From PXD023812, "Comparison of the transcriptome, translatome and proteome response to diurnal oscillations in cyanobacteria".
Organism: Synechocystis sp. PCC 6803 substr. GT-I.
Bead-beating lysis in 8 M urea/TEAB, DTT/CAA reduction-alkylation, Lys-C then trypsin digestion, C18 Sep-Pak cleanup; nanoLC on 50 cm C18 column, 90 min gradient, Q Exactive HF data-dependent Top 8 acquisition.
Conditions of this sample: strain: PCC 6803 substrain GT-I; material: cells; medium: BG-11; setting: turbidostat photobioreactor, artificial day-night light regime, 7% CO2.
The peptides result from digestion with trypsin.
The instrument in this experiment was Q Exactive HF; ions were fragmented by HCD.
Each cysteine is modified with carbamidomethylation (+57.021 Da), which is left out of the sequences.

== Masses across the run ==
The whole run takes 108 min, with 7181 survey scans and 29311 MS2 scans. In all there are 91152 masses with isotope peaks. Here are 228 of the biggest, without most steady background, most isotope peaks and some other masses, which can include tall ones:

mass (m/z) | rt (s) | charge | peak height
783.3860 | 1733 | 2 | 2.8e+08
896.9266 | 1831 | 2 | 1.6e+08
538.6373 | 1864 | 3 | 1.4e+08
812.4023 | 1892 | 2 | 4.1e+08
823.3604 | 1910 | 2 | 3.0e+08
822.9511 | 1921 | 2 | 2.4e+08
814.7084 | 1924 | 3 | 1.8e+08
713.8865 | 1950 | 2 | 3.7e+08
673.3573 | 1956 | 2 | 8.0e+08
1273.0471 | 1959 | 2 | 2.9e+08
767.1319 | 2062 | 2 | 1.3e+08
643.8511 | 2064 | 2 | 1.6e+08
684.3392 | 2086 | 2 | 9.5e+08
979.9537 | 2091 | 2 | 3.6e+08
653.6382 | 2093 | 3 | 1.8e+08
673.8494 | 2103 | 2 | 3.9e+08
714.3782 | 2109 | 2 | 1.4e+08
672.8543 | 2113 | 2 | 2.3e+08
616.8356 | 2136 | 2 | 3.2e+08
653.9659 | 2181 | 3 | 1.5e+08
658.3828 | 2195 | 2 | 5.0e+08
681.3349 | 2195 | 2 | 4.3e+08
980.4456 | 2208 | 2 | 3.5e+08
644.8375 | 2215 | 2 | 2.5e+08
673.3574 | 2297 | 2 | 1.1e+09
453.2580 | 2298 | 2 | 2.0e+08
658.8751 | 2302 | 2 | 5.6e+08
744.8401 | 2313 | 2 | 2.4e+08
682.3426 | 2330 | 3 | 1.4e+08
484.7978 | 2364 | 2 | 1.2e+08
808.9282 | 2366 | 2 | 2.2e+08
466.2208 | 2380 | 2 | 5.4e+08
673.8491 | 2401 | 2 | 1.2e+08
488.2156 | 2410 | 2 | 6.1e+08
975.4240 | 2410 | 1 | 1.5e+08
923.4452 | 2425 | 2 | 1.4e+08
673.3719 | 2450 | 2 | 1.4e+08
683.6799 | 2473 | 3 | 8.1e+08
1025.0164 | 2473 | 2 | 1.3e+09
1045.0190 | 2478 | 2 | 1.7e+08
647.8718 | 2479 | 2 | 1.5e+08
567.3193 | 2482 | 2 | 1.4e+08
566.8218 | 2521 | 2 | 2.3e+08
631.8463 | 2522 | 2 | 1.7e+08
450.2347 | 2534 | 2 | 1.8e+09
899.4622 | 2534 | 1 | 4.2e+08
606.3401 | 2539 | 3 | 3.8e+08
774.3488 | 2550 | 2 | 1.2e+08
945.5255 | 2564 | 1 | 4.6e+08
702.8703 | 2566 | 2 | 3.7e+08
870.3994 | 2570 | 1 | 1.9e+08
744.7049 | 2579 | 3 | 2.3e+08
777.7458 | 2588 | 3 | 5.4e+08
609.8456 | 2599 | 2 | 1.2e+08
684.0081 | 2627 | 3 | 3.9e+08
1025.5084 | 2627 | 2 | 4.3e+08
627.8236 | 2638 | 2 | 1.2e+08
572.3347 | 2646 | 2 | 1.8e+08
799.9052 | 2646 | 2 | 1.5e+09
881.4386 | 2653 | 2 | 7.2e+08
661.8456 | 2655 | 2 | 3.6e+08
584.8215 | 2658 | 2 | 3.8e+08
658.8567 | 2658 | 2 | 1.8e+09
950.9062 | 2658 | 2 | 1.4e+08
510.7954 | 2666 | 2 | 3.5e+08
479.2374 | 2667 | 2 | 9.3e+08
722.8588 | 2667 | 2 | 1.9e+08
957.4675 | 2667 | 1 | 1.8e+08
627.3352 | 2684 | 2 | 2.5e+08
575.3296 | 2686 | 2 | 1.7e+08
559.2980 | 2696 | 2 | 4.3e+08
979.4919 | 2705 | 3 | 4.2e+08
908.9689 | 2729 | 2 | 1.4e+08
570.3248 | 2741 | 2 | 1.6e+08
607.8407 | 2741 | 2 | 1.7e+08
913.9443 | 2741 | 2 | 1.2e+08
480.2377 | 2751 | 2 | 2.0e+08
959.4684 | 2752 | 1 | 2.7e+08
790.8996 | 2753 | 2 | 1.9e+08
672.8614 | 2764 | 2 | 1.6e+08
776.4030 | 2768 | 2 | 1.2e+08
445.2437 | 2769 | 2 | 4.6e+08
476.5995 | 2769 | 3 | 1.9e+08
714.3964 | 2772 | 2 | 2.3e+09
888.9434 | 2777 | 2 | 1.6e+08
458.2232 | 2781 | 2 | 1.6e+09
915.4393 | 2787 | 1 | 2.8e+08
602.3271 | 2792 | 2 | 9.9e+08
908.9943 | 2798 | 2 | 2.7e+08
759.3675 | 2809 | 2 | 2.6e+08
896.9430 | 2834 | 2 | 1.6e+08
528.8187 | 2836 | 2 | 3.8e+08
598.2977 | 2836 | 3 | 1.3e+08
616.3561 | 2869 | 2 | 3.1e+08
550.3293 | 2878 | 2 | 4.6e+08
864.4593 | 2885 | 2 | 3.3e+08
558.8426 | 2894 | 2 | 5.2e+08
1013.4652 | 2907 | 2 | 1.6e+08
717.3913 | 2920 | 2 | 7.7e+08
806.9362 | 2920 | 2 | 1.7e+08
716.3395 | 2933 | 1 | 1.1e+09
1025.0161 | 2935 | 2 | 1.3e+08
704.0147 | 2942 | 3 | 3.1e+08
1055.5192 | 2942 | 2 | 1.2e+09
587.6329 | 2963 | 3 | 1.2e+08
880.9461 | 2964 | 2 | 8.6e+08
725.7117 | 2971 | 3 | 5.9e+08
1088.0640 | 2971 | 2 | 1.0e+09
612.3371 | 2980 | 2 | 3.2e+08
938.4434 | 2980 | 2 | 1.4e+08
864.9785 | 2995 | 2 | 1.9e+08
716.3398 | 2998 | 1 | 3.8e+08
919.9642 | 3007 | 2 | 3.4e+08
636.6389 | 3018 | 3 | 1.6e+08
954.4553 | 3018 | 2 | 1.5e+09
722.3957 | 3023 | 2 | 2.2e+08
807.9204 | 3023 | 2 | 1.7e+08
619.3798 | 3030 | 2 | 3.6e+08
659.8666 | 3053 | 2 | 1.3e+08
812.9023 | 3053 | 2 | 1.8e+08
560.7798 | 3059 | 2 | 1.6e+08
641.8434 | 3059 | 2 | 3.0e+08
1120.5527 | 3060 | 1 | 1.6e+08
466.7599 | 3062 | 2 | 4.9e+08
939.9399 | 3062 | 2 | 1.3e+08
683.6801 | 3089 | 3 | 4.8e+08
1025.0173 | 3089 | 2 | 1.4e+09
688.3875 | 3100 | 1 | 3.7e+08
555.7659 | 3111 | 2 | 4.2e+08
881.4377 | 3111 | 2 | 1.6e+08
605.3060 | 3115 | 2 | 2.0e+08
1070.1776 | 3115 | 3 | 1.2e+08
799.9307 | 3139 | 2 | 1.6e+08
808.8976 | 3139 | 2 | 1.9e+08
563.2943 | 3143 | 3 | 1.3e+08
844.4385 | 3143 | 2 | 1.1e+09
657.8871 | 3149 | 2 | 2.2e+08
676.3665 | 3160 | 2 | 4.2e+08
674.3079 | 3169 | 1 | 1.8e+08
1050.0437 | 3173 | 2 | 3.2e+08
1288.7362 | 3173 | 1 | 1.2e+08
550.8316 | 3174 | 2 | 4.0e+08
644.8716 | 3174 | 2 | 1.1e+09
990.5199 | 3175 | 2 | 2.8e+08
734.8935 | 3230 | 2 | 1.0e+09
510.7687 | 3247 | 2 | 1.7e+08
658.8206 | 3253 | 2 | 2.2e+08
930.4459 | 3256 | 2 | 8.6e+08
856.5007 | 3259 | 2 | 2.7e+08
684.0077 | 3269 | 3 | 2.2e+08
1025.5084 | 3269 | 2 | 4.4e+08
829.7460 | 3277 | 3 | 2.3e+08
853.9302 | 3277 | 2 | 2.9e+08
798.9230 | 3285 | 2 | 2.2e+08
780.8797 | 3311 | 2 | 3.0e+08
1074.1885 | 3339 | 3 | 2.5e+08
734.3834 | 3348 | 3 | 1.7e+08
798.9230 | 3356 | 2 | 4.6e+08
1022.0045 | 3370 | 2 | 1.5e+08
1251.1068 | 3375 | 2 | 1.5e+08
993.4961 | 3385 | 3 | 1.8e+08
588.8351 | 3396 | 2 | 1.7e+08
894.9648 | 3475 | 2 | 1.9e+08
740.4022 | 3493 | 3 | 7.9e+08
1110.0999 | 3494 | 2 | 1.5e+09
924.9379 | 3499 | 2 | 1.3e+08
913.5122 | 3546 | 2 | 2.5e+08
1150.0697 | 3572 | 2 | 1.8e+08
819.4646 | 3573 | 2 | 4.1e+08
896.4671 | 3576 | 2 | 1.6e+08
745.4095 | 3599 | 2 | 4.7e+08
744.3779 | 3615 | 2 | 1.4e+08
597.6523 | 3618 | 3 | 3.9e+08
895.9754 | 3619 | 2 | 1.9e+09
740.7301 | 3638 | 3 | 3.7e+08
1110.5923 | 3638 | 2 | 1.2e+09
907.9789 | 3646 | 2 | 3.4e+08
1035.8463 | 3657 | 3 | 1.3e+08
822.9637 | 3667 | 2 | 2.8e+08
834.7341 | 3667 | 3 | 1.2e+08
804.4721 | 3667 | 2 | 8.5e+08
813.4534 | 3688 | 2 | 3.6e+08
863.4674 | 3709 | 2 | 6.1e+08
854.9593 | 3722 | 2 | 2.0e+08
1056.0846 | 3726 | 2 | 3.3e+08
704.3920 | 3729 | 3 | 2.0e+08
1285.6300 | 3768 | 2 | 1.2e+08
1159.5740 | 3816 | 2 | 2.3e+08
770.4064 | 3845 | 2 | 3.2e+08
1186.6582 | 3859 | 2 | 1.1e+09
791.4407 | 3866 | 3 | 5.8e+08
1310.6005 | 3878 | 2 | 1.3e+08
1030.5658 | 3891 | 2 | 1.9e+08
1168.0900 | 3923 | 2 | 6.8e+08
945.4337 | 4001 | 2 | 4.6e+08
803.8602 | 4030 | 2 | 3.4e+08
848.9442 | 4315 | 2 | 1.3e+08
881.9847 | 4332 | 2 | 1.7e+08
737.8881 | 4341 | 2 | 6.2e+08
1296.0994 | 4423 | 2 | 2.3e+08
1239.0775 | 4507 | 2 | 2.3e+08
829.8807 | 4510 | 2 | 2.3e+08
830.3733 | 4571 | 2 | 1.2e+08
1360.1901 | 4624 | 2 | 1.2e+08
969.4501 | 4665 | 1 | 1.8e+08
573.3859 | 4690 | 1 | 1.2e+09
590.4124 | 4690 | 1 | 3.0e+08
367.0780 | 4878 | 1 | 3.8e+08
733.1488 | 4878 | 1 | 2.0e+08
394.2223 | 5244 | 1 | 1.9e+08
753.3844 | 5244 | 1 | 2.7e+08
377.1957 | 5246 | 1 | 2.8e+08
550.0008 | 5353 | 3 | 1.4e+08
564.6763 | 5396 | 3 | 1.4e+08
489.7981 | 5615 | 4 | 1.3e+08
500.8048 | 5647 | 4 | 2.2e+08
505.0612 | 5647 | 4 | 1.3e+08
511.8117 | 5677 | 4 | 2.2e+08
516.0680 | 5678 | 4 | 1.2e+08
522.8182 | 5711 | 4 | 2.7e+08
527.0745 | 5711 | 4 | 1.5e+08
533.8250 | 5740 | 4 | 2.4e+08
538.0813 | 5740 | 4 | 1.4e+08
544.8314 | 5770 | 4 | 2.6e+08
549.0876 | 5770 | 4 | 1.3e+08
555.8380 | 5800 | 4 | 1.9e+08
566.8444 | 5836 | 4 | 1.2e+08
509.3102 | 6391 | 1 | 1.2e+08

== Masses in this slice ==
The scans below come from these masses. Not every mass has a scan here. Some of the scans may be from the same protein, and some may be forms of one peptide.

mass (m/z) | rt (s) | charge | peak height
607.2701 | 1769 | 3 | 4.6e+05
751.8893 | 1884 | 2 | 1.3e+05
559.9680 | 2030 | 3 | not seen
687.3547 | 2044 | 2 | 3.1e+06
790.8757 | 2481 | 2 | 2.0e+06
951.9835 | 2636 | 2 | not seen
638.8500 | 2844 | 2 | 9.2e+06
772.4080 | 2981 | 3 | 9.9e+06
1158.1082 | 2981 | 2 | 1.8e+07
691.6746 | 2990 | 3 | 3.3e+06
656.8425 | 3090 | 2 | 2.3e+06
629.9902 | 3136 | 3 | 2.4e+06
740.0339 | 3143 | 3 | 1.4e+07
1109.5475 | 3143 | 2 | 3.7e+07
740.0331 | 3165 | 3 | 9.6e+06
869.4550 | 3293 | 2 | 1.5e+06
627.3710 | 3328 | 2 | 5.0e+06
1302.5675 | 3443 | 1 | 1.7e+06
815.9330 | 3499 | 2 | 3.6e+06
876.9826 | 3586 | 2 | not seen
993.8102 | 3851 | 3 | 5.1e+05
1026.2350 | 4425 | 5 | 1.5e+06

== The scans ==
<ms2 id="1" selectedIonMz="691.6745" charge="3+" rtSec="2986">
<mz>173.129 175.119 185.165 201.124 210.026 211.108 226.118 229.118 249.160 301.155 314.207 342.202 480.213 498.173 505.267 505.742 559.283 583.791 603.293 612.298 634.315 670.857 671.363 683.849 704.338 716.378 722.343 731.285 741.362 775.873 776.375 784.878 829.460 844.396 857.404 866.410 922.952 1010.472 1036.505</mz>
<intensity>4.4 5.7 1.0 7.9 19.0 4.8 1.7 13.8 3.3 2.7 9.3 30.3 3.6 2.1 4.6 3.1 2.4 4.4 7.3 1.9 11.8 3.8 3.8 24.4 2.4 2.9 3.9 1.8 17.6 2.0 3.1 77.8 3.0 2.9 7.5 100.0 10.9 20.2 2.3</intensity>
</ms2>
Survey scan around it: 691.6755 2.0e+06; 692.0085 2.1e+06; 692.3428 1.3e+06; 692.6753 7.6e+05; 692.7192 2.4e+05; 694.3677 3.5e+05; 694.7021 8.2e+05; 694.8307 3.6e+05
Assigned peaks: 175.119 is y1, 603.293 is y5, 670.857 is y12²⁺, 671.363 is y12²⁺ M+1, 716.378 is y6, 731.285 is b7, 829.460 is y7
Sequence: SDDPQSTPPAM[Oxidation]VLLPEAMR at M+2 0.70; alternatively another sequence or form 0.30

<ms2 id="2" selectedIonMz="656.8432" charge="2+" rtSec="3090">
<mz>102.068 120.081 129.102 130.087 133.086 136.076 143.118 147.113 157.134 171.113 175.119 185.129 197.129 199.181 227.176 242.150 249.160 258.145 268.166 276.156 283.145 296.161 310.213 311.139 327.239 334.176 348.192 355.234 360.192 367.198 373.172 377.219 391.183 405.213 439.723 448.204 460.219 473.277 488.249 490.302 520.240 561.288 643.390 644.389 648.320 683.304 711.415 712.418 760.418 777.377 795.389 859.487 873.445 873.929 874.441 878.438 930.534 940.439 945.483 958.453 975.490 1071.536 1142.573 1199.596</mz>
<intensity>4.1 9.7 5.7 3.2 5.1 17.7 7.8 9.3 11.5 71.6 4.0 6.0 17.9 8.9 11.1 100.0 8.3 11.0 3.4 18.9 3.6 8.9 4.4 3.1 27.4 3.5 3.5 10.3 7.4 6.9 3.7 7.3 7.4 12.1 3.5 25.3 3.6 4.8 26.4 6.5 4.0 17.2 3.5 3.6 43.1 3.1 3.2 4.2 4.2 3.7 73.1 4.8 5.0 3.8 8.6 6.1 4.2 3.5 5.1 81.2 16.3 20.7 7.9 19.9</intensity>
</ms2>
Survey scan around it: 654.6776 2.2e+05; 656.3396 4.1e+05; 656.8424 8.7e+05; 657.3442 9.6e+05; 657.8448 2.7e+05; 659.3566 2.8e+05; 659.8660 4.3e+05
Assigned peaks: 120.081 is imm. F, 129.102 is y1-H2O, 130.087 is y1-NH3, 136.076 is imm. Y, 143.118 is a2, 147.113 is y1, 157.134 is int AL-CO, 171.113 is b2, 185.129 is int AL, 242.150 is b3, 258.145 is y2-H2O, 276.156 is y2, 283.145 is int YF-CO, 311.139 is int YF, 327.239 is a4, 348.192 is int ALY, 355.234 is b4, 373.172 is y3-H2O, 391.183 is y3, 405.213 is int GALY, 448.204 is y4, 561.288 is y5, 648.320 is y6, 777.377 is y7-H2O, 795.389 is y7, 940.439 is y8-H2O, 958.453 is y8, 1071.536 is y9, 1142.573 is y10, 1199.596 is y11
Sequence: LGALYFSLGDEK 0.99

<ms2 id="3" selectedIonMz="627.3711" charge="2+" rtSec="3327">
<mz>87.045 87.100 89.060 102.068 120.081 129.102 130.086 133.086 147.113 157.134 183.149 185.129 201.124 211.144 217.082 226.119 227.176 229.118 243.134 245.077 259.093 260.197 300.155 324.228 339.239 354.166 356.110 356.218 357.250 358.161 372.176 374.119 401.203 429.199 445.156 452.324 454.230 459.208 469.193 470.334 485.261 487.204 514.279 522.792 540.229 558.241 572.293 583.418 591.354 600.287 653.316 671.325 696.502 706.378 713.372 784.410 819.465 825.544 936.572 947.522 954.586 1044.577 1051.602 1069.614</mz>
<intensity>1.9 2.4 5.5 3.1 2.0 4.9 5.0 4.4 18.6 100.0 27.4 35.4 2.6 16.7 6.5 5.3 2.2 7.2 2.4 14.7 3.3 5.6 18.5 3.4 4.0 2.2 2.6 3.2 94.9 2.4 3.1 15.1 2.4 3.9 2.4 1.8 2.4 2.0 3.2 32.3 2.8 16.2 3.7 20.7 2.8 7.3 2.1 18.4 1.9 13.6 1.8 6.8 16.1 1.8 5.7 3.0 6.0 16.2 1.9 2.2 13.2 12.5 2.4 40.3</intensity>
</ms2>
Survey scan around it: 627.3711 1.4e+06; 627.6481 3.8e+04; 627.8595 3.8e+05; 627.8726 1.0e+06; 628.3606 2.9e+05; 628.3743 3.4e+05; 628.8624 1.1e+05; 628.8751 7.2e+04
Assigned peaks: 129.102 is y1-H2O, 130.086 is y1-NH3, 147.113 is y1, 157.134 is a2, 183.149 is int LP-CO, 185.129 is b2, 201.124 is int LD-CO, 211.144 is int LP, 217.082 is int DE-CO, 227.176 is int IL, 229.118 is int LD, 243.134 is int EI, 245.077 is int DE, 259.093 is int EE, 260.197 is y2, 300.155 is b3, 324.228 is int LLP, 339.239 is y3-H2O, 354.166 is int EEI-H2O, 356.110 is int DEE-H2O, 356.218 is int EIL, 357.250 is y3, 358.161 is int LDE, 372.176 is int EEI, 374.119 is int DEE, 401.203 is a4, 429.199 is b4, 452.324 is y4-H2O, 470.334 is y4, 485.261 is int EEIL, 487.204 is int LDEE, 540.229 is b5-H2O, 558.241 is b5, 583.418 is y5, 653.316 is b6-H2O, 671.325 is b6, 696.502 is y6, 784.410 is b7, 825.544 is y7, 936.572 is y8-H2O, 954.586 is y8, 1051.602 is y9-H2O, 1069.614 is y9
Sequence: ALDEEILLPLK 0.99

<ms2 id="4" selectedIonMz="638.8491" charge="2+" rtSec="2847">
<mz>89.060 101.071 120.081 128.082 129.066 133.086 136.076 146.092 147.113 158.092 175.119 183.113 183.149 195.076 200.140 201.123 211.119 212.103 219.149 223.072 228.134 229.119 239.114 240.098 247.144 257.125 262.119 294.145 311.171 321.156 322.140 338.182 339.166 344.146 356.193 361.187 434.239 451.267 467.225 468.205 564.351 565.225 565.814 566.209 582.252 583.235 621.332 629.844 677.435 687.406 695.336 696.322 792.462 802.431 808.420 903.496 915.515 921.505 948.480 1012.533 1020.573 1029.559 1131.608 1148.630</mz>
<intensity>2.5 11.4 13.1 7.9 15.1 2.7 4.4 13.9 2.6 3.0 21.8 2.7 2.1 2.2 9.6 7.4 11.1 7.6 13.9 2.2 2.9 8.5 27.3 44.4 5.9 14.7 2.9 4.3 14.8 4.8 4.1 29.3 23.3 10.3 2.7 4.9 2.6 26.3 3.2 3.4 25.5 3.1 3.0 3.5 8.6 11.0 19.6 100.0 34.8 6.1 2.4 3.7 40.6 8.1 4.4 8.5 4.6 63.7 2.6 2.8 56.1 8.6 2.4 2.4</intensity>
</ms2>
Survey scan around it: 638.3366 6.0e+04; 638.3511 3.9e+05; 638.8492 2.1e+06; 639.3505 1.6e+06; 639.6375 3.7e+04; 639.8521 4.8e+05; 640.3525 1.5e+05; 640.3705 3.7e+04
Assigned peaks: 101.071 is a1, 136.076 is imm. Y, 158.092 is y1-NH3, 175.119 is y1, 200.140 is int QV-CO, 201.123 is int VE-CO, 228.134 is int QV, 229.119 is int VE, 239.114 is b2-H2O, 240.098 is b2-NH3, 257.125 is b2, 321.156 is y2-NH3, 338.182 is y2, 339.166 is b3-NH3, 344.146 is int VED, 356.193 is b3, 434.239 is y3-NH3, 451.267 is y3, 467.225 is b4-H2O, 468.205 is b4-NH3, 564.351 is y4, 565.814 is y9-H2O²⁺, 582.252 is b5-H2O, 583.235 is b5-NH3, 629.844 is precursor-H2O²⁺, 677.435 is y5, 695.336 is b6-H2O, 696.322 is b6-NH3, 792.462 is y6, 808.420 is b7-H2O, 903.496 is y7-H2O, 921.505 is y7, 1020.573 is y8, 1131.608 is y9-NH3, 1148.630 is y9
Sequence: QQVEDLLLYR 0.99

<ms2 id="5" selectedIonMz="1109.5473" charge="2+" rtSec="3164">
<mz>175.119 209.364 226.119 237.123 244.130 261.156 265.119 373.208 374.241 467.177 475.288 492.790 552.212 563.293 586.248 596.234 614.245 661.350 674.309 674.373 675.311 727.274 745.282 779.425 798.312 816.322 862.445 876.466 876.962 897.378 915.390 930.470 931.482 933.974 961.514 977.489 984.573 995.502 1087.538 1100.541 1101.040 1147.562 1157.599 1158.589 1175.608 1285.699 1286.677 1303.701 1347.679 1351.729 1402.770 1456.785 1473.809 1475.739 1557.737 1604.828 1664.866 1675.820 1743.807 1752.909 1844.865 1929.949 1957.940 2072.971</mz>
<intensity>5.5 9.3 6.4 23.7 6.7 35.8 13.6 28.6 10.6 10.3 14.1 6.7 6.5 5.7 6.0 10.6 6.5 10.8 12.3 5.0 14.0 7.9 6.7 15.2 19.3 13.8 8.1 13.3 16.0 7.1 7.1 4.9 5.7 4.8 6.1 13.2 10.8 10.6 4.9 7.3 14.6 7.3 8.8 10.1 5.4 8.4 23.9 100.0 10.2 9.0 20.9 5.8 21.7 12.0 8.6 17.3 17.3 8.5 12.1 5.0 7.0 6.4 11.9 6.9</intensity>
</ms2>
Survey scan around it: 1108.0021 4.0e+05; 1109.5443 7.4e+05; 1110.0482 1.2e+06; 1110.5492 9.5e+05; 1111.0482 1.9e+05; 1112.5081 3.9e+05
Assigned peaks: 237.123 is a2, 244.130 is y2-NH3, 261.156 is y2, 265.119 is b2, 374.241 is y3, 467.177 is b4, 475.288 is y4, 586.248 is a5, 596.234 is b5-H2O, 614.245 is b5, 661.350 is y6, 727.274 is b6-H2O, 745.282 is b6, 798.312 is b7-H2O, 816.322 is b7, 876.466 is y15²⁺, 876.962 is y15²⁺ M+1, 897.378 is b8-H2O, 915.390 is b8, 933.974 is y16²⁺, 977.489 is y17²⁺, 1100.541 is precursor-H2O²⁺, 1101.040 is precursor-NH3²⁺, 1285.699 is y11-H2O, 1286.677 is y11-NH3, 1303.701 is y11, 1402.770 is y12, 1456.785 is y13-NH3, 1473.809 is y13, 1557.737 is b13, 1743.807 is b15, 1844.865 is b16, 1929.949 is a17, 1957.940 is b17
Sequence: TYSDFMAVPIRFEGETLNK 0.99
Further peaks fit a co-eluting peptide: VDSQLAEGASLSEAWSTIPEK, 2+, precursor 1109.55. Ions: 373.208 is y3, 674.373 is y6, 931.482 is y8, 1147.562 is y10, 1347.679 is y12, 1475.739 is y14, 1675.820 is y16

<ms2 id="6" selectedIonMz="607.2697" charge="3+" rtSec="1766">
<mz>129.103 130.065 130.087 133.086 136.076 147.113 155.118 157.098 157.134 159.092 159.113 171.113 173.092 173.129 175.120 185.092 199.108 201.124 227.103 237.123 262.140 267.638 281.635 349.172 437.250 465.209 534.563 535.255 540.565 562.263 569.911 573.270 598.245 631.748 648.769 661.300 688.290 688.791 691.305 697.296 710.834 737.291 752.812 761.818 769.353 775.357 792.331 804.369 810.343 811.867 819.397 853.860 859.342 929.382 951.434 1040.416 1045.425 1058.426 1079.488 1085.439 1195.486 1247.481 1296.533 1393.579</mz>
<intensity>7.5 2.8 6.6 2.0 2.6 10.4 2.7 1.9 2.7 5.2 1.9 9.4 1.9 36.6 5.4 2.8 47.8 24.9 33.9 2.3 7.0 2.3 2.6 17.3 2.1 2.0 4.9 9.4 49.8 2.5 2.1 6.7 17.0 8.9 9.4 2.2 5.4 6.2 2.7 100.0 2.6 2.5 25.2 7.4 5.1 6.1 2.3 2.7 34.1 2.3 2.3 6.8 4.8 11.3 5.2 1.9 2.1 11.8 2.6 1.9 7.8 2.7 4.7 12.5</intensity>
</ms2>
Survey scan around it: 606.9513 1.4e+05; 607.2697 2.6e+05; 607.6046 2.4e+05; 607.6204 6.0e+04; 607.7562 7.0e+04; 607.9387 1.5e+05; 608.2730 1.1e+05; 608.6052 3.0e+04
Assigned peaks: 129.103 is y1-H2O, 130.087 is y1-NH3, 136.076 is imm. Y, 147.113 is y1, 157.098 is int SP-CO, 159.092 is imm. W, 173.129 is a2, 185.092 is int SP, 201.124 is b2, 227.103 is int PE, 262.140 is y2, 349.172 is y3, 465.209 is int EPTH, 535.255 is y4, 540.565 is y13³⁺, 562.263 is int PEPTH, 598.245 is y9²⁺, 648.769 is y10²⁺, 688.290 is y11-H2O²⁺, 688.791 is y11-H2O²⁺ M+1, 691.305 is int PEPTHE, 697.296 is y11²⁺, 752.812 is y12-H2O²⁺, 761.818 is y12²⁺, 769.353 is y6, 810.343 is y13²⁺, 853.860 is y14²⁺, 929.382 is y7, 1040.416 is y8-H2O, 1058.426 is y8, 1195.486 is y9, 1296.533 is y10, 1393.579 is y11
Sequence: LSPEPTHECYAWSDK 0.99
Further peaks fit a co-eluting peptide: TPAEVNQQFHDDYVR, 3+, precursor 606.95. Ions: 175.120 is y1, 199.108 is b2, 437.250 is y3, 804.369 is y6, 951.434 is y7, 1079.488 is y8

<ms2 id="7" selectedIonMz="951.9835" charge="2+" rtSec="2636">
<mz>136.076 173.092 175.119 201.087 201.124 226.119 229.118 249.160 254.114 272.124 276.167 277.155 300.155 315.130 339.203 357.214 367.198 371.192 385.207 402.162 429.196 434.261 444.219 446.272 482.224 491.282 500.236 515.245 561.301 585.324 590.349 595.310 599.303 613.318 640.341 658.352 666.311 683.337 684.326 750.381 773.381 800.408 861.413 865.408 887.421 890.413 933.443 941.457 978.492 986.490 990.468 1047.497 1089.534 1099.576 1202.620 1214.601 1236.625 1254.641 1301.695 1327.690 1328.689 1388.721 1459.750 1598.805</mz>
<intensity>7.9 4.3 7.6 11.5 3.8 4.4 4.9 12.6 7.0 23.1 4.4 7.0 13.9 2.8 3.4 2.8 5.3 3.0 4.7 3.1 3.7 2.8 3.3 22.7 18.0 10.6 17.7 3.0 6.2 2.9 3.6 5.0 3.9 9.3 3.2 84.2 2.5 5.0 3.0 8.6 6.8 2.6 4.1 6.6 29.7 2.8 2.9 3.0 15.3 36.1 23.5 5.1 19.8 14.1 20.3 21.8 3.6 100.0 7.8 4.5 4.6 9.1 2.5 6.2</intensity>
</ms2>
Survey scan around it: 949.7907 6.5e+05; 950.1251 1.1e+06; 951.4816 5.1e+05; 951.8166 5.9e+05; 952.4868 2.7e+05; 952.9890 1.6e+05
Assigned peaks: 175.119 is y1, 201.124 is b2, 515.245 is b5, 683.337 is b7-H2O, 684.326 is b7-NH3, 933.443 is y7, 990.468 is y8, 1089.534 is y9, 1202.620 is y10, 1301.695 is y11, 1388.721 is y12, 1459.750 is y13
Sequence: LSENASVIVGQCVELER 0.99

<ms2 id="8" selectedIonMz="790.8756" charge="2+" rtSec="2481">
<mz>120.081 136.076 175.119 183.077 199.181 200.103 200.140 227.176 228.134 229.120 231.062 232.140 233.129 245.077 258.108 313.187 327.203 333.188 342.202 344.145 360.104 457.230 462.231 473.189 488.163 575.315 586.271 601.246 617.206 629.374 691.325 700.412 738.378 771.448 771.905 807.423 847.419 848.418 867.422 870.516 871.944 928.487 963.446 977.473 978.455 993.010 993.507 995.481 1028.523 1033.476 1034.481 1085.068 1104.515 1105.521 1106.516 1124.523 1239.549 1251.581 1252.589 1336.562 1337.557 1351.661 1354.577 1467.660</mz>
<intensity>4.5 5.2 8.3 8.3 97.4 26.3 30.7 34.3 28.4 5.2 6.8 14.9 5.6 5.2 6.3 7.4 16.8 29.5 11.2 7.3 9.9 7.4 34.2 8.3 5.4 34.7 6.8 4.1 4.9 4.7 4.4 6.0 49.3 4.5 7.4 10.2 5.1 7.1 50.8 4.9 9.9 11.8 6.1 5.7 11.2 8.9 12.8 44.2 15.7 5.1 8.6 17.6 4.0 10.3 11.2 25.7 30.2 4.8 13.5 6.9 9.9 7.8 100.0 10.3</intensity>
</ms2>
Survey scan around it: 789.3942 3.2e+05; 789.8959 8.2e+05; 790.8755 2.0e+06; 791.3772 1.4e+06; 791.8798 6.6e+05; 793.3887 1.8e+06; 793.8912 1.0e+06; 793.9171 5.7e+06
Assigned peaks: 136.076 is imm. Y, 175.119 is y1, 199.181 is a2, 227.176 is b2, 229.120 is int LD, 231.062 is int DD, 232.140 is y2, 245.077 is int DE, 258.108 is int EQ, 333.188 is y3, 342.202 is b3, 344.145 is int LDD, 360.104 is int DDE, 457.230 is b4, 462.231 is y4, 473.189 is int LDDE, 488.163 is int DDEQ, 575.315 is y5, 586.271 is b5, 738.378 is y6, 867.422 is y7, 977.473 is y8-H2O, 978.455 is y8-NH3, 995.481 is y8, 1106.516 is y9-H2O, 1124.523 is y9, 1239.549 is y10, 1336.562 is y11-H2O, 1337.557 is y11-NH3, 1354.577 is y11, 1467.660 is y12
Sequence: LLDDEQEYLETGR 0.99

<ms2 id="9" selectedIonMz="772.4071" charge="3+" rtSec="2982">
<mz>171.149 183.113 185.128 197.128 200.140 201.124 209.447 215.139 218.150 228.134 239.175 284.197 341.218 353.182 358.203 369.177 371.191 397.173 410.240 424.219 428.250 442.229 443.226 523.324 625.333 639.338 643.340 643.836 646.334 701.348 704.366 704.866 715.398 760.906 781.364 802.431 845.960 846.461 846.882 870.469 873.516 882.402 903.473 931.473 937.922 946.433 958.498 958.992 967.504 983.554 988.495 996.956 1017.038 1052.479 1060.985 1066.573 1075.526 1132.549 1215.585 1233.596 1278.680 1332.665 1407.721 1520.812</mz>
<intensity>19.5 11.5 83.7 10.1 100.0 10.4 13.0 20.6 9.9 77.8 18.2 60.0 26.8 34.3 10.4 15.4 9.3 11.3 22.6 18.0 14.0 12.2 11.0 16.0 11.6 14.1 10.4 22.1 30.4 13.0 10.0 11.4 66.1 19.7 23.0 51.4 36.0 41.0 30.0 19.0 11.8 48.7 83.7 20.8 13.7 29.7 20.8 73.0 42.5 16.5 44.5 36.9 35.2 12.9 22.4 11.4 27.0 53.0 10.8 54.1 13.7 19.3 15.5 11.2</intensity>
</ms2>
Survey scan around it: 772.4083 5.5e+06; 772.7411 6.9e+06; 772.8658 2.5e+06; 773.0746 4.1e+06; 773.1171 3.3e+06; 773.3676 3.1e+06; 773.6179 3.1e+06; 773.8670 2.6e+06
Assigned peaks: 200.140 is a2, 201.124 is y2-NH3, 218.150 is y2, 228.134 is b2, 341.218 is b3, 358.203 is y7²⁺, 410.240 is b4-H2O, 428.250 is b4, 523.324 is b5-H2O, 715.398 is y7, 802.431 is y8, 870.469 is b9, 931.473 is y9, 983.554 is b10, 988.495 is y10, 1075.526 is y11, 1132.549 is y12, 1215.585 is y13-H2O, 1233.596 is y13, 1332.665 is y14
Sequence: NILSLSQGGIVTGSGESPSAELAK 0.99

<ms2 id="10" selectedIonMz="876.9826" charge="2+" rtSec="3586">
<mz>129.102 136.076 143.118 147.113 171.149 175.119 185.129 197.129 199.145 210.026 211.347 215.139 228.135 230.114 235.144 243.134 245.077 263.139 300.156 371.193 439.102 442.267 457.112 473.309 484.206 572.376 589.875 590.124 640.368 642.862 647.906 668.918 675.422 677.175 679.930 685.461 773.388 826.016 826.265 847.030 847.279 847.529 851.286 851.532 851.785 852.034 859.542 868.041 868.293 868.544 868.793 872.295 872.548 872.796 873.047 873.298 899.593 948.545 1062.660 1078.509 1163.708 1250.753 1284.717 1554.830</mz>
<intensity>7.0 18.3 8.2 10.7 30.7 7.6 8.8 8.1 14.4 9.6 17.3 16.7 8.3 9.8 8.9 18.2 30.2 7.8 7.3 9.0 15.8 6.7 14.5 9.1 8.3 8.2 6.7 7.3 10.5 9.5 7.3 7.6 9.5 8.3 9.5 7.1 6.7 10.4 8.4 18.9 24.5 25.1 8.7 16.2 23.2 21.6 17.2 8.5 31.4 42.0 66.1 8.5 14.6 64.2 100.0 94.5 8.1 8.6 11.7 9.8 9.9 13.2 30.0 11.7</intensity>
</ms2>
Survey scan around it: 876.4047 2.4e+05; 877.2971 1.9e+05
Assigned peaks: 129.102 is y1-H2O, 136.076 is imm. Y, 147.113 is y1, 171.149 is a2, 199.145 is b2, 473.309 is y4, 572.376 is y5, 685.461 is y6, 899.593 is y8, 1062.660 is y9, 1163.708 is y10, 1554.830 is y14
Sequence: VVGSCSTYTLLVNLVK 0.90

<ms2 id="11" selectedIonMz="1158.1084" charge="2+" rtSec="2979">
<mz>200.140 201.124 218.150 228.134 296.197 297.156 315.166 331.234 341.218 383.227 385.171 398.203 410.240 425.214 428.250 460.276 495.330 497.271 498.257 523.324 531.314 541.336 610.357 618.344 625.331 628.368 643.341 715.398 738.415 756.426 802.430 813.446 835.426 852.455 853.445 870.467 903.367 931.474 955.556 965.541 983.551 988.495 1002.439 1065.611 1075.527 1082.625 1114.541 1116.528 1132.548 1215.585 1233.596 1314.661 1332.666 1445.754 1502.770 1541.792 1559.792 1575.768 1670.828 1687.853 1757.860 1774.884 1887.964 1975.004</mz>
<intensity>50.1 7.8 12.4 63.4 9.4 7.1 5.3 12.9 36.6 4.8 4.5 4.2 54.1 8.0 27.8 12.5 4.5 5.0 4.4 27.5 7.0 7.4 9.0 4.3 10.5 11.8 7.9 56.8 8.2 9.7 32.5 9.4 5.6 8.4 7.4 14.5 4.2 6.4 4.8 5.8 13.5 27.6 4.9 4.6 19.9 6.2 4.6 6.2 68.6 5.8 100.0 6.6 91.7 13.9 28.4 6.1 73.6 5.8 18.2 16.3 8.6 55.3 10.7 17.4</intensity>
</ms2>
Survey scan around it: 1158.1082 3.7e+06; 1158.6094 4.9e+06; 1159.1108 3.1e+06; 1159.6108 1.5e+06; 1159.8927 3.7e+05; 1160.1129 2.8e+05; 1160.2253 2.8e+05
The same neutral mass as scan 9, at another charge and at about the same time. Shared peaks include that scan's y7, y8, y9, y10, y11, y12, y13 and y14.
Assigned peaks: 200.140 is a2, 201.124 is y2-NH3, 218.150 is y2, 228.134 is b2, 331.234 is y3, 341.218 is b3, 385.171 is int PSAE, 410.240 is b4-H2O, 428.250 is b4, 460.276 is y4, 498.257 is int PSAEL, 523.324 is b5-H2O, 531.314 is y5, 541.336 is b5, 610.357 is b6-H2O, 618.344 is y6, 628.368 is b6, 715.398 is y7, 738.415 is b7-H2O, 756.426 is b7, 802.430 is y8, 813.446 is b8, 835.426 is y18-H2O²⁺, 852.455 is b9-H2O, 853.445 is b9-NH3, 870.467 is b9, 931.474 is y9, 955.556 is a10, 965.541 is b10-H2O, 983.551 is b10, 988.495 is y10, 1075.527 is y11, 1082.625 is b11, 1114.541 is y12-H2O, 1132.548 is y12, 1215.585 is y13-H2O, 1233.596 is y13, 1314.661 is y14-H2O, 1332.666 is y14, 1445.754 is y15, 1502.770 is y16, 1541.792 is y17-H2O, 1559.792 is y17, 1670.828 is y18-NH3, 1687.853 is y18, 1757.860 is y19-NH3, 1774.884 is y19, 1887.964 is y20, 1975.004 is y21
Sequence: NILSLSQGGIVTGSGESPSAELAK 0.99

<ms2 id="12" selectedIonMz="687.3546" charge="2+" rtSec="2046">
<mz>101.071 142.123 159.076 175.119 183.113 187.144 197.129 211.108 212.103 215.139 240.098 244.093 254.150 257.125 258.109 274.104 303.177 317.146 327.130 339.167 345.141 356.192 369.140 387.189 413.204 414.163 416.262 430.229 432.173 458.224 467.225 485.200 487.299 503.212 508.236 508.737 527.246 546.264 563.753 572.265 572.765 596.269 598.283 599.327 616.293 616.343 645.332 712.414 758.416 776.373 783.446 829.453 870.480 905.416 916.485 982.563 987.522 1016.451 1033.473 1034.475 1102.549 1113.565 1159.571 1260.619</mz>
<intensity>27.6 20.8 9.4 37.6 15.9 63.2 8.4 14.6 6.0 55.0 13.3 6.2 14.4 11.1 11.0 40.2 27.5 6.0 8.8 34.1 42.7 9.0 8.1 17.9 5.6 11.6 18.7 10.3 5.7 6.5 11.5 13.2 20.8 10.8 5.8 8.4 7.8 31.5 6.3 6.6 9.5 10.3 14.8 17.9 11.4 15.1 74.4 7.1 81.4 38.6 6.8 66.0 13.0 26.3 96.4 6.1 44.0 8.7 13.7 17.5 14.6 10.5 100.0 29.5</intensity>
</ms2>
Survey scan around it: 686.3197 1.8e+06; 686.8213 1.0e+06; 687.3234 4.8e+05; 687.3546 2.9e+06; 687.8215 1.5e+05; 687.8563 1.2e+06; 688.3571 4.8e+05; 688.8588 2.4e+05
Assigned peaks: no ion series assigned
Sequence: none found

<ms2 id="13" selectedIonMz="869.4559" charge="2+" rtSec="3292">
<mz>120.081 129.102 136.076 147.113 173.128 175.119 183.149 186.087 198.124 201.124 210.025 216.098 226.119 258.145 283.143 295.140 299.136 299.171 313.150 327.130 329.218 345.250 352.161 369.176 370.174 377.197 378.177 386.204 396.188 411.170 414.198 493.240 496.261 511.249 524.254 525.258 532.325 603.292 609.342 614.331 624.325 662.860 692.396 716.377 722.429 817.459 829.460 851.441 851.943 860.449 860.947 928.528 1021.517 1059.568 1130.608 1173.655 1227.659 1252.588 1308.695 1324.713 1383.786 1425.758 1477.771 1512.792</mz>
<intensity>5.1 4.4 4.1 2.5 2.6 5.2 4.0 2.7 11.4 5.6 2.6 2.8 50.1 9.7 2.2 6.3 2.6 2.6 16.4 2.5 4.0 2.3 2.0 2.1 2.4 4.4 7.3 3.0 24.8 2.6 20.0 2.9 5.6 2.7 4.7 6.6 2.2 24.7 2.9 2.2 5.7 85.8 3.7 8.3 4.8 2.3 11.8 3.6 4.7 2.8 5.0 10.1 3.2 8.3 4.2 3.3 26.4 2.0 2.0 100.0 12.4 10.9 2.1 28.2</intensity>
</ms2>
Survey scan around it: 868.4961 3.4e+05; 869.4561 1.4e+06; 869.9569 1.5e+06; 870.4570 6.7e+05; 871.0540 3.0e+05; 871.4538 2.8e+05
Assigned peaks: 175.119 is y1, 198.124 is a2, 216.098 is int QS, 226.119 is b2, 295.140 is b3-H2O, 313.150 is b3, 377.197 is y3, 386.204 is a4, 396.188 is b4-H2O, 414.198 is b4, 493.240 is b5-H2O, 496.261 is int PPAMV, 511.249 is b5, 603.292 is y5, 609.342 is int PPAMVL, 614.331 is y11²⁺, 662.860 is y12²⁺, 716.377 is y6, 829.460 is y7, 860.449 is precursor-H2O²⁺, 860.947 is precursor-NH3²⁺, 928.528 is y8, 1059.568 is y9, 1130.608 is y10, 1227.659 is y11, 1324.713 is y12, 1425.758 is y13, 1512.792 is y14
Sequence: PQSTPPAMVLLPEAMR 0.99

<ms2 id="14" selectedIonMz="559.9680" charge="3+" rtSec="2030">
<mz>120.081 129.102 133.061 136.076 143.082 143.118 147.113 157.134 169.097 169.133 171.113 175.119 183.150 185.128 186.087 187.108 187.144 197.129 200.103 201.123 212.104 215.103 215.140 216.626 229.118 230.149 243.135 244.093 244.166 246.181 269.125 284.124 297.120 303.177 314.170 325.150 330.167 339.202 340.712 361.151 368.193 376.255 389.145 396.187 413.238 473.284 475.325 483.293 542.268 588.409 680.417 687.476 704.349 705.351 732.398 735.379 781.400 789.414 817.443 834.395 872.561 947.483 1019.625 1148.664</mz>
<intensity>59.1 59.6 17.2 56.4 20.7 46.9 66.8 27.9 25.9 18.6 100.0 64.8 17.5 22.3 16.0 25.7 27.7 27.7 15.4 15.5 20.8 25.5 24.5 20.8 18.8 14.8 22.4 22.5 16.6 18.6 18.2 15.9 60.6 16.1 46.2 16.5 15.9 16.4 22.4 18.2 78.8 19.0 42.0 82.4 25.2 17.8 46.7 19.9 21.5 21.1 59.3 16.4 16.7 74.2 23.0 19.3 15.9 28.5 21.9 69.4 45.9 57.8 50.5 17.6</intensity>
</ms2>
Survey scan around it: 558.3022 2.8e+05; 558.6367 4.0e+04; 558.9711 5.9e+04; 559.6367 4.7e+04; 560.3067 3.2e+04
Assigned peaks: 120.081 is imm. F, 129.102 is y1-H2O, 147.113 is y1, 187.108 is a2, 215.103 is b2, 376.255 is y3, 475.325 is y4, 588.409 is y5, 687.476 is y6, 789.414 is y14²⁺, 872.561 is y8, 1019.625 is y9, 1148.664 is y10
Sequence: VDDQAEFGQVIVTKK at M+1 0.99

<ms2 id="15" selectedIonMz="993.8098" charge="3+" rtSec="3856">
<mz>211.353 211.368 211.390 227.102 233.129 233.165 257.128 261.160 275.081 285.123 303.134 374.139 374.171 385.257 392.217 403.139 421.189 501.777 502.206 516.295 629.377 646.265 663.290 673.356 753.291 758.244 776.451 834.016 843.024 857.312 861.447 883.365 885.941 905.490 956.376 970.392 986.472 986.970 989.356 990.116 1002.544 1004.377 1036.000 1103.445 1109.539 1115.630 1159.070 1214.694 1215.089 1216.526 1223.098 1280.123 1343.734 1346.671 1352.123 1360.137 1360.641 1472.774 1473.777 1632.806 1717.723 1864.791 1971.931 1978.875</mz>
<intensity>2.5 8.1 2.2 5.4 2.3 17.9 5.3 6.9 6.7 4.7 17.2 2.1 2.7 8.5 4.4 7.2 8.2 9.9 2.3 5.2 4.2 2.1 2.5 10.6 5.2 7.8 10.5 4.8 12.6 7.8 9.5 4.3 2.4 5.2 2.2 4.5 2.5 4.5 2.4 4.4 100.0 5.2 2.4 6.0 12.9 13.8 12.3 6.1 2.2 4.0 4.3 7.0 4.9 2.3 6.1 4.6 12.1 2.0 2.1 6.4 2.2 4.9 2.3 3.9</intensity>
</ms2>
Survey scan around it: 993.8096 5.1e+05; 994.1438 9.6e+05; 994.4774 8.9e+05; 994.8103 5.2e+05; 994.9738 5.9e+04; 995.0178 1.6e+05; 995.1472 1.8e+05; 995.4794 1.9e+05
Assigned peaks: 227.102 is int PE, 233.165 is a2, 261.160 is b2, 275.081 is int CN, 374.171 is int PEF, 385.257 is y3, 403.139 is int CNQ, 421.189 is b3, 501.777 is y8²⁺, 502.206 is int CNQV, 516.295 is y4, 629.377 is y5, 646.265 is b5-NH3, 663.290 is b5, 776.451 is y6, 883.365 is b14²⁺, 905.490 is y7, 986.472 is y16²⁺, 986.970 is y16²⁺ M+1, 1002.544 is y8, 1036.000 is y17²⁺, 1109.539 is y18²⁺, 1115.630 is y9, 1159.070 is y19²⁺, 1214.694 is y10, 1223.098 is y20²⁺, 1280.123 is y21²⁺, 1343.734 is y11, 1360.137 is y22²⁺, 1360.641 is y22²⁺ M+1, 1472.774 is y12, 1473.777 is y12 M+1, 1632.806 is y13, 1864.791 is b15, 1971.931 is y16
Sequence: LFCNQVFVSDHCEEVIPEFLMPLR 0.99

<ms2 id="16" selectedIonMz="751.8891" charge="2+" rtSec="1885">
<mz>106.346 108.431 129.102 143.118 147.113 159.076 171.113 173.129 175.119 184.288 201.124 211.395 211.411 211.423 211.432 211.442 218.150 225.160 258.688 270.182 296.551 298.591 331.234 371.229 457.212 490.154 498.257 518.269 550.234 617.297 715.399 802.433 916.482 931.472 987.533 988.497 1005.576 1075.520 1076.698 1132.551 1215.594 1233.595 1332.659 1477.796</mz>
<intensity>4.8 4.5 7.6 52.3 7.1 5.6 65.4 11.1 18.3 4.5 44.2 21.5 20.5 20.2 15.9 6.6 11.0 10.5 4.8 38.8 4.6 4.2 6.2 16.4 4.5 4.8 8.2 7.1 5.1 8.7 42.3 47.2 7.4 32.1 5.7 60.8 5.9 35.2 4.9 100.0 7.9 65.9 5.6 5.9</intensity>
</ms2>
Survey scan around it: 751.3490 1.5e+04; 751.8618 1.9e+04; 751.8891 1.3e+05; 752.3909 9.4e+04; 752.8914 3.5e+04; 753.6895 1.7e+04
Compared with scan 9, this peptide measures about 812.44 Da lighter. Shared peaks include that scan's y7, y8, y9, y10, y11, y12, y13 and y14. Shifted by that mass: scan 9's b10 to 171.113 (b2 here).
Assigned peaks: 129.102 is y1-H2O, 143.118 is a2, 147.113 is y1, 159.076 is int TG, 171.113 is b2, 201.124 is y2-NH3, 218.150 is y2, 270.182 is b3, 331.234 is y3, 371.229 is b4, 498.257 is int PSAEL, 617.297 is y13²⁺, 715.399 is y7, 802.433 is y8, 931.472 is y9, 988.497 is y10, 1075.520 is y11, 1132.551 is y12, 1215.594 is y13-H2O, 1233.595 is y13, 1332.659 is y14
Sequence: GIVTGSGESPSAELAK 0.99

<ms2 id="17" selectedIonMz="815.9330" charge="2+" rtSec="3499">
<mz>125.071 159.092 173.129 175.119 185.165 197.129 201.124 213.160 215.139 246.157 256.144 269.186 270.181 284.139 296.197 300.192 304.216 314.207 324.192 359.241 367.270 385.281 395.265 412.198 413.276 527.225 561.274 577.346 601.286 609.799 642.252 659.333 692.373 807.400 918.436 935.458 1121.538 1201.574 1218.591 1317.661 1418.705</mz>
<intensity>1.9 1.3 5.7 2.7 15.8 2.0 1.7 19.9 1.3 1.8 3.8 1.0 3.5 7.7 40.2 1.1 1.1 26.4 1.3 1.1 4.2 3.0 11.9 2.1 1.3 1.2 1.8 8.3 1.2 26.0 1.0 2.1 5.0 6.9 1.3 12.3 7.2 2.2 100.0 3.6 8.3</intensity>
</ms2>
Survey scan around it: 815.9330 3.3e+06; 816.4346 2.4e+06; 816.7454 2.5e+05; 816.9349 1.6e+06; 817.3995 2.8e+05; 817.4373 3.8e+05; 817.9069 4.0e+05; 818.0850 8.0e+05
Assigned peaks: 159.092 is imm. W, 173.129 is int TV-CO, 175.119 is y1, 185.165 is a2, 197.129 is int VP, 201.124 is int TV, 213.160 is b2, 215.139 is int IT, 246.157 is y2, 256.144 is int PW-CO, 284.139 is int PW, 296.197 is b3-H2O, 314.207 is b3, 359.241 is y3, 385.281 is a4, 395.265 is b4-H2O, 412.198 is int PWQ, 413.276 is b4, 527.225 is int PWQD, 561.274 is y9²⁺, 577.346 is y5, 601.286 is y10-NH3²⁺, 609.799 is y10²⁺, 642.252 is int PWQDD, 659.333 is y11²⁺, 692.373 is y6, 807.400 is y7, 918.436 is y8-NH3, 935.458 is y8, 1121.538 is y9, 1218.591 is y10, 1317.661 is y11, 1418.705 is y12
Sequence: VITVPWQDDFALAR 0.99

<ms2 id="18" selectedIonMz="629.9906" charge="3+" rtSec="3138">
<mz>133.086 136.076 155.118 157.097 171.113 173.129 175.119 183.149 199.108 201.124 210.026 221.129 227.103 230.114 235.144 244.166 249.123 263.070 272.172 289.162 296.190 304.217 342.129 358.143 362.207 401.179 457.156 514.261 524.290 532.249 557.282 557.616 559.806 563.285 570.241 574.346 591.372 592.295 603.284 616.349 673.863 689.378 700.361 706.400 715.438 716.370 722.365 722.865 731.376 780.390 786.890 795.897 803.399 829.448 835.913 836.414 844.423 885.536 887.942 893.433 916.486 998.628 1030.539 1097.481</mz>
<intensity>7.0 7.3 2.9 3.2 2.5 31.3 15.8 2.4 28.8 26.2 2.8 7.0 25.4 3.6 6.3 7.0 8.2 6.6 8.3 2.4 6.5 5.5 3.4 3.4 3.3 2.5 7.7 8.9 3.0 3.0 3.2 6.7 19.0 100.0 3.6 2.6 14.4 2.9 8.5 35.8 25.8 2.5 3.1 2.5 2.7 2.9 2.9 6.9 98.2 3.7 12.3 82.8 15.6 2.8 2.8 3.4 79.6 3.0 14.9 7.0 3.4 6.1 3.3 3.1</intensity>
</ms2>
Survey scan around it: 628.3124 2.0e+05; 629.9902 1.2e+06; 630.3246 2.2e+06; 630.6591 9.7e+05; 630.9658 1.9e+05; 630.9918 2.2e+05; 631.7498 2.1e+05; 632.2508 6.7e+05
Assigned peaks: 173.129 is a2, 175.119 is y1, 199.108 is int PE-CO, 201.124 is b2, 227.103 is int PE, 296.190 is y4²⁺, 342.129 is int PED, 457.156 is int PEDD, 524.290 is y8²⁺, 559.806 is y9²⁺, 563.285 is y14³⁺, 570.241 is int PEDDL, 574.346 is y4-NH3, 591.372 is y4, 592.295 is y15³⁺, 616.349 is y10²⁺, 673.863 is y11²⁺, 689.378 is y5-NH3, 706.400 is y5, 722.365 is y12-H2O²⁺, 722.865 is y12-NH3²⁺, 731.376 is y12²⁺, 786.890 is y13-H2O²⁺, 795.897 is y13²⁺, 835.913 is y14-NH3²⁺, 836.414 is y14-NH3²⁺ M+1, 844.423 is y14²⁺, 887.942 is y15²⁺, 1030.539 is y8-NH3
Sequence: LSPEDDLANNLDIFRR 0.99

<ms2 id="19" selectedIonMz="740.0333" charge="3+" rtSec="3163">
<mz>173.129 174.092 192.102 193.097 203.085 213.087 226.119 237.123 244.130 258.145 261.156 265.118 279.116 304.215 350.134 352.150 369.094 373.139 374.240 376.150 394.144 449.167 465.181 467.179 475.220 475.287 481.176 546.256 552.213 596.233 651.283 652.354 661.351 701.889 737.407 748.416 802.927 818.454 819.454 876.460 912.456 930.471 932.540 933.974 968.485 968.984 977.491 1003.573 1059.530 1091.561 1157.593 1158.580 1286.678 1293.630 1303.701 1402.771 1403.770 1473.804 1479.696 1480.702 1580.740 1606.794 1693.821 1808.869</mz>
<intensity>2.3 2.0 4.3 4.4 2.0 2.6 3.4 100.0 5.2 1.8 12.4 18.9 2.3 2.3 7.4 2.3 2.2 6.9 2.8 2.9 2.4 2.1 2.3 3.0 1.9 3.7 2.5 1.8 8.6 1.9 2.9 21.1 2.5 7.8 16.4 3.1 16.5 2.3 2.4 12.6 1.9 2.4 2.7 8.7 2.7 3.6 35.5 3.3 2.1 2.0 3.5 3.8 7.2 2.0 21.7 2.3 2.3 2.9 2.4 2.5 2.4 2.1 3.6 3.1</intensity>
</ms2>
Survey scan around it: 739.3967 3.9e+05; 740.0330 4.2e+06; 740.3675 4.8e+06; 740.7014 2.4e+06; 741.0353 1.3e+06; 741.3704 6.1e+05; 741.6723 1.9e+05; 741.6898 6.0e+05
Same neutral mass as scan 5, at another charge and at about the same time. Recurring here: scan 5's y4, y6, y11, y12, y13, y15²⁺, y16²⁺ and y17²⁺.
Assigned peaks: 203.085 is int MA, 237.123 is a2, 244.130 is y2-NH3, 261.156 is y2, 265.118 is b2, 279.116 is int FM, 350.134 is int SDF, 352.150 is b3, 374.240 is y3, 394.144 is int DFM, 449.167 is b4-H2O, 465.181 is int DFMA, 467.179 is b4, 475.287 is y4, 481.176 is int SDFM, 596.233 is b5-H2O, 652.354 is y11²⁺, 661.351 is y6, 701.889 is y12²⁺, 737.407 is y13²⁺, 802.927 is y14²⁺, 876.460 is y15²⁺, 933.974 is y16²⁺, 968.485 is y17-H2O²⁺, 968.984 is y17-NH3²⁺, 977.491 is y17²⁺, 1286.678 is y11-NH3, 1303.701 is y11, 1402.771 is y12, 1403.770 is y12 M+1, 1473.804 is y13
Sequence: TYSDFMAVPIRFEGETLNK 0.99

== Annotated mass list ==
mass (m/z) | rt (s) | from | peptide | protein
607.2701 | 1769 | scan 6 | LSPEPTHECYAWSDK | CRISPR system ring nuclease SSO1393-like domain-containing protein (Q6ZED6)
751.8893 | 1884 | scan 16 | GIVTGSGESPSAELAK | htpG
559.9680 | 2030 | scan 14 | VDDQAEFGQVIVTKK at M+1 | Sll1892 protein (P74107)
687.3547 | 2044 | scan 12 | unknown | -
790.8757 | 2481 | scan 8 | LLDDEQEYLETGR | htpG
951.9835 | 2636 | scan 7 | LSENASVIVGQCVELER | Sll1892 protein (P74107)
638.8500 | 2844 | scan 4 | QQVEDLLLYR | htpG
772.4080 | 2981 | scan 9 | NILSLSQGGIVTGSGESPSAELAK | htpG
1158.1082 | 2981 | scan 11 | NILSLSQGGIVTGSGESPSAELAK | htpG
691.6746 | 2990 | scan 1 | SDDPQSTPPAM[Oxidation]VLLPEAMR at M+2 (uncertain) | htpG, if the peptide is right
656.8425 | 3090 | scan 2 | LGALYFSLGDEK | Slr0626 protein (Q55870)
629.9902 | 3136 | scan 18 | LSPEDDLANNLDIFRR | CRISPR system ring nuclease SSO1393-like domain-containing protein (Q6ZED6)
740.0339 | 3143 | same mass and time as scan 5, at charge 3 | TYSDFMAVPIRFEGETLNK | htpG
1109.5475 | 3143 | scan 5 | TYSDFMAVPIRFEGETLNK | htpG
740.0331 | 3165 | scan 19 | TYSDFMAVPIRFEGETLNK | htpG
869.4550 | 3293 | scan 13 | PQSTPPAMVLLPEAMR | htpG
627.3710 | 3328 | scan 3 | ALDEEILLPLK | Slr0626 protein (Q55870)
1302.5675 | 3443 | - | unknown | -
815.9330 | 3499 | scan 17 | VITVPWQDDFALAR | Slr0626 protein (Q55870)
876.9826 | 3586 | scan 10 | VVGSCSTYTLLVNLVK | Sll1739 protein (P73385)
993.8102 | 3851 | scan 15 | LFCNQVFVSDHCEEVIPEFLMPLR | htpG
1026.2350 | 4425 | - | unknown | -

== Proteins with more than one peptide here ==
- Scans 2, 3 and 17: 3 peptides of Slr0626 protein (slr0626, Q55870). These scans cover residues 55-68, 210-221 and 268-278 of its 398 residues.
- Scans 4, 5, 8, 9, 11, 13, 15, 16 and 19: 7 peptides of Heat shock protein (htpG, P74702). These scans cover residues 175-187, 194-212, 279-302, 374-383, 548-563 and 596-619 of its 658 residues. Scan 1 may belong here too.
- Scans 6 and 18: 2 peptides of CRISPR system ring nuclease SSO1393-like domain-containing protein (sll7062, Q6ZED6). These scans cover residues 204-219 and 334-348 of its 371 residues.
- Scans 7 and 14: 2 peptides of Sll1892 protein (sll1892, P74107). These scans cover residues 61-75 and 90-106 of its 248 residues.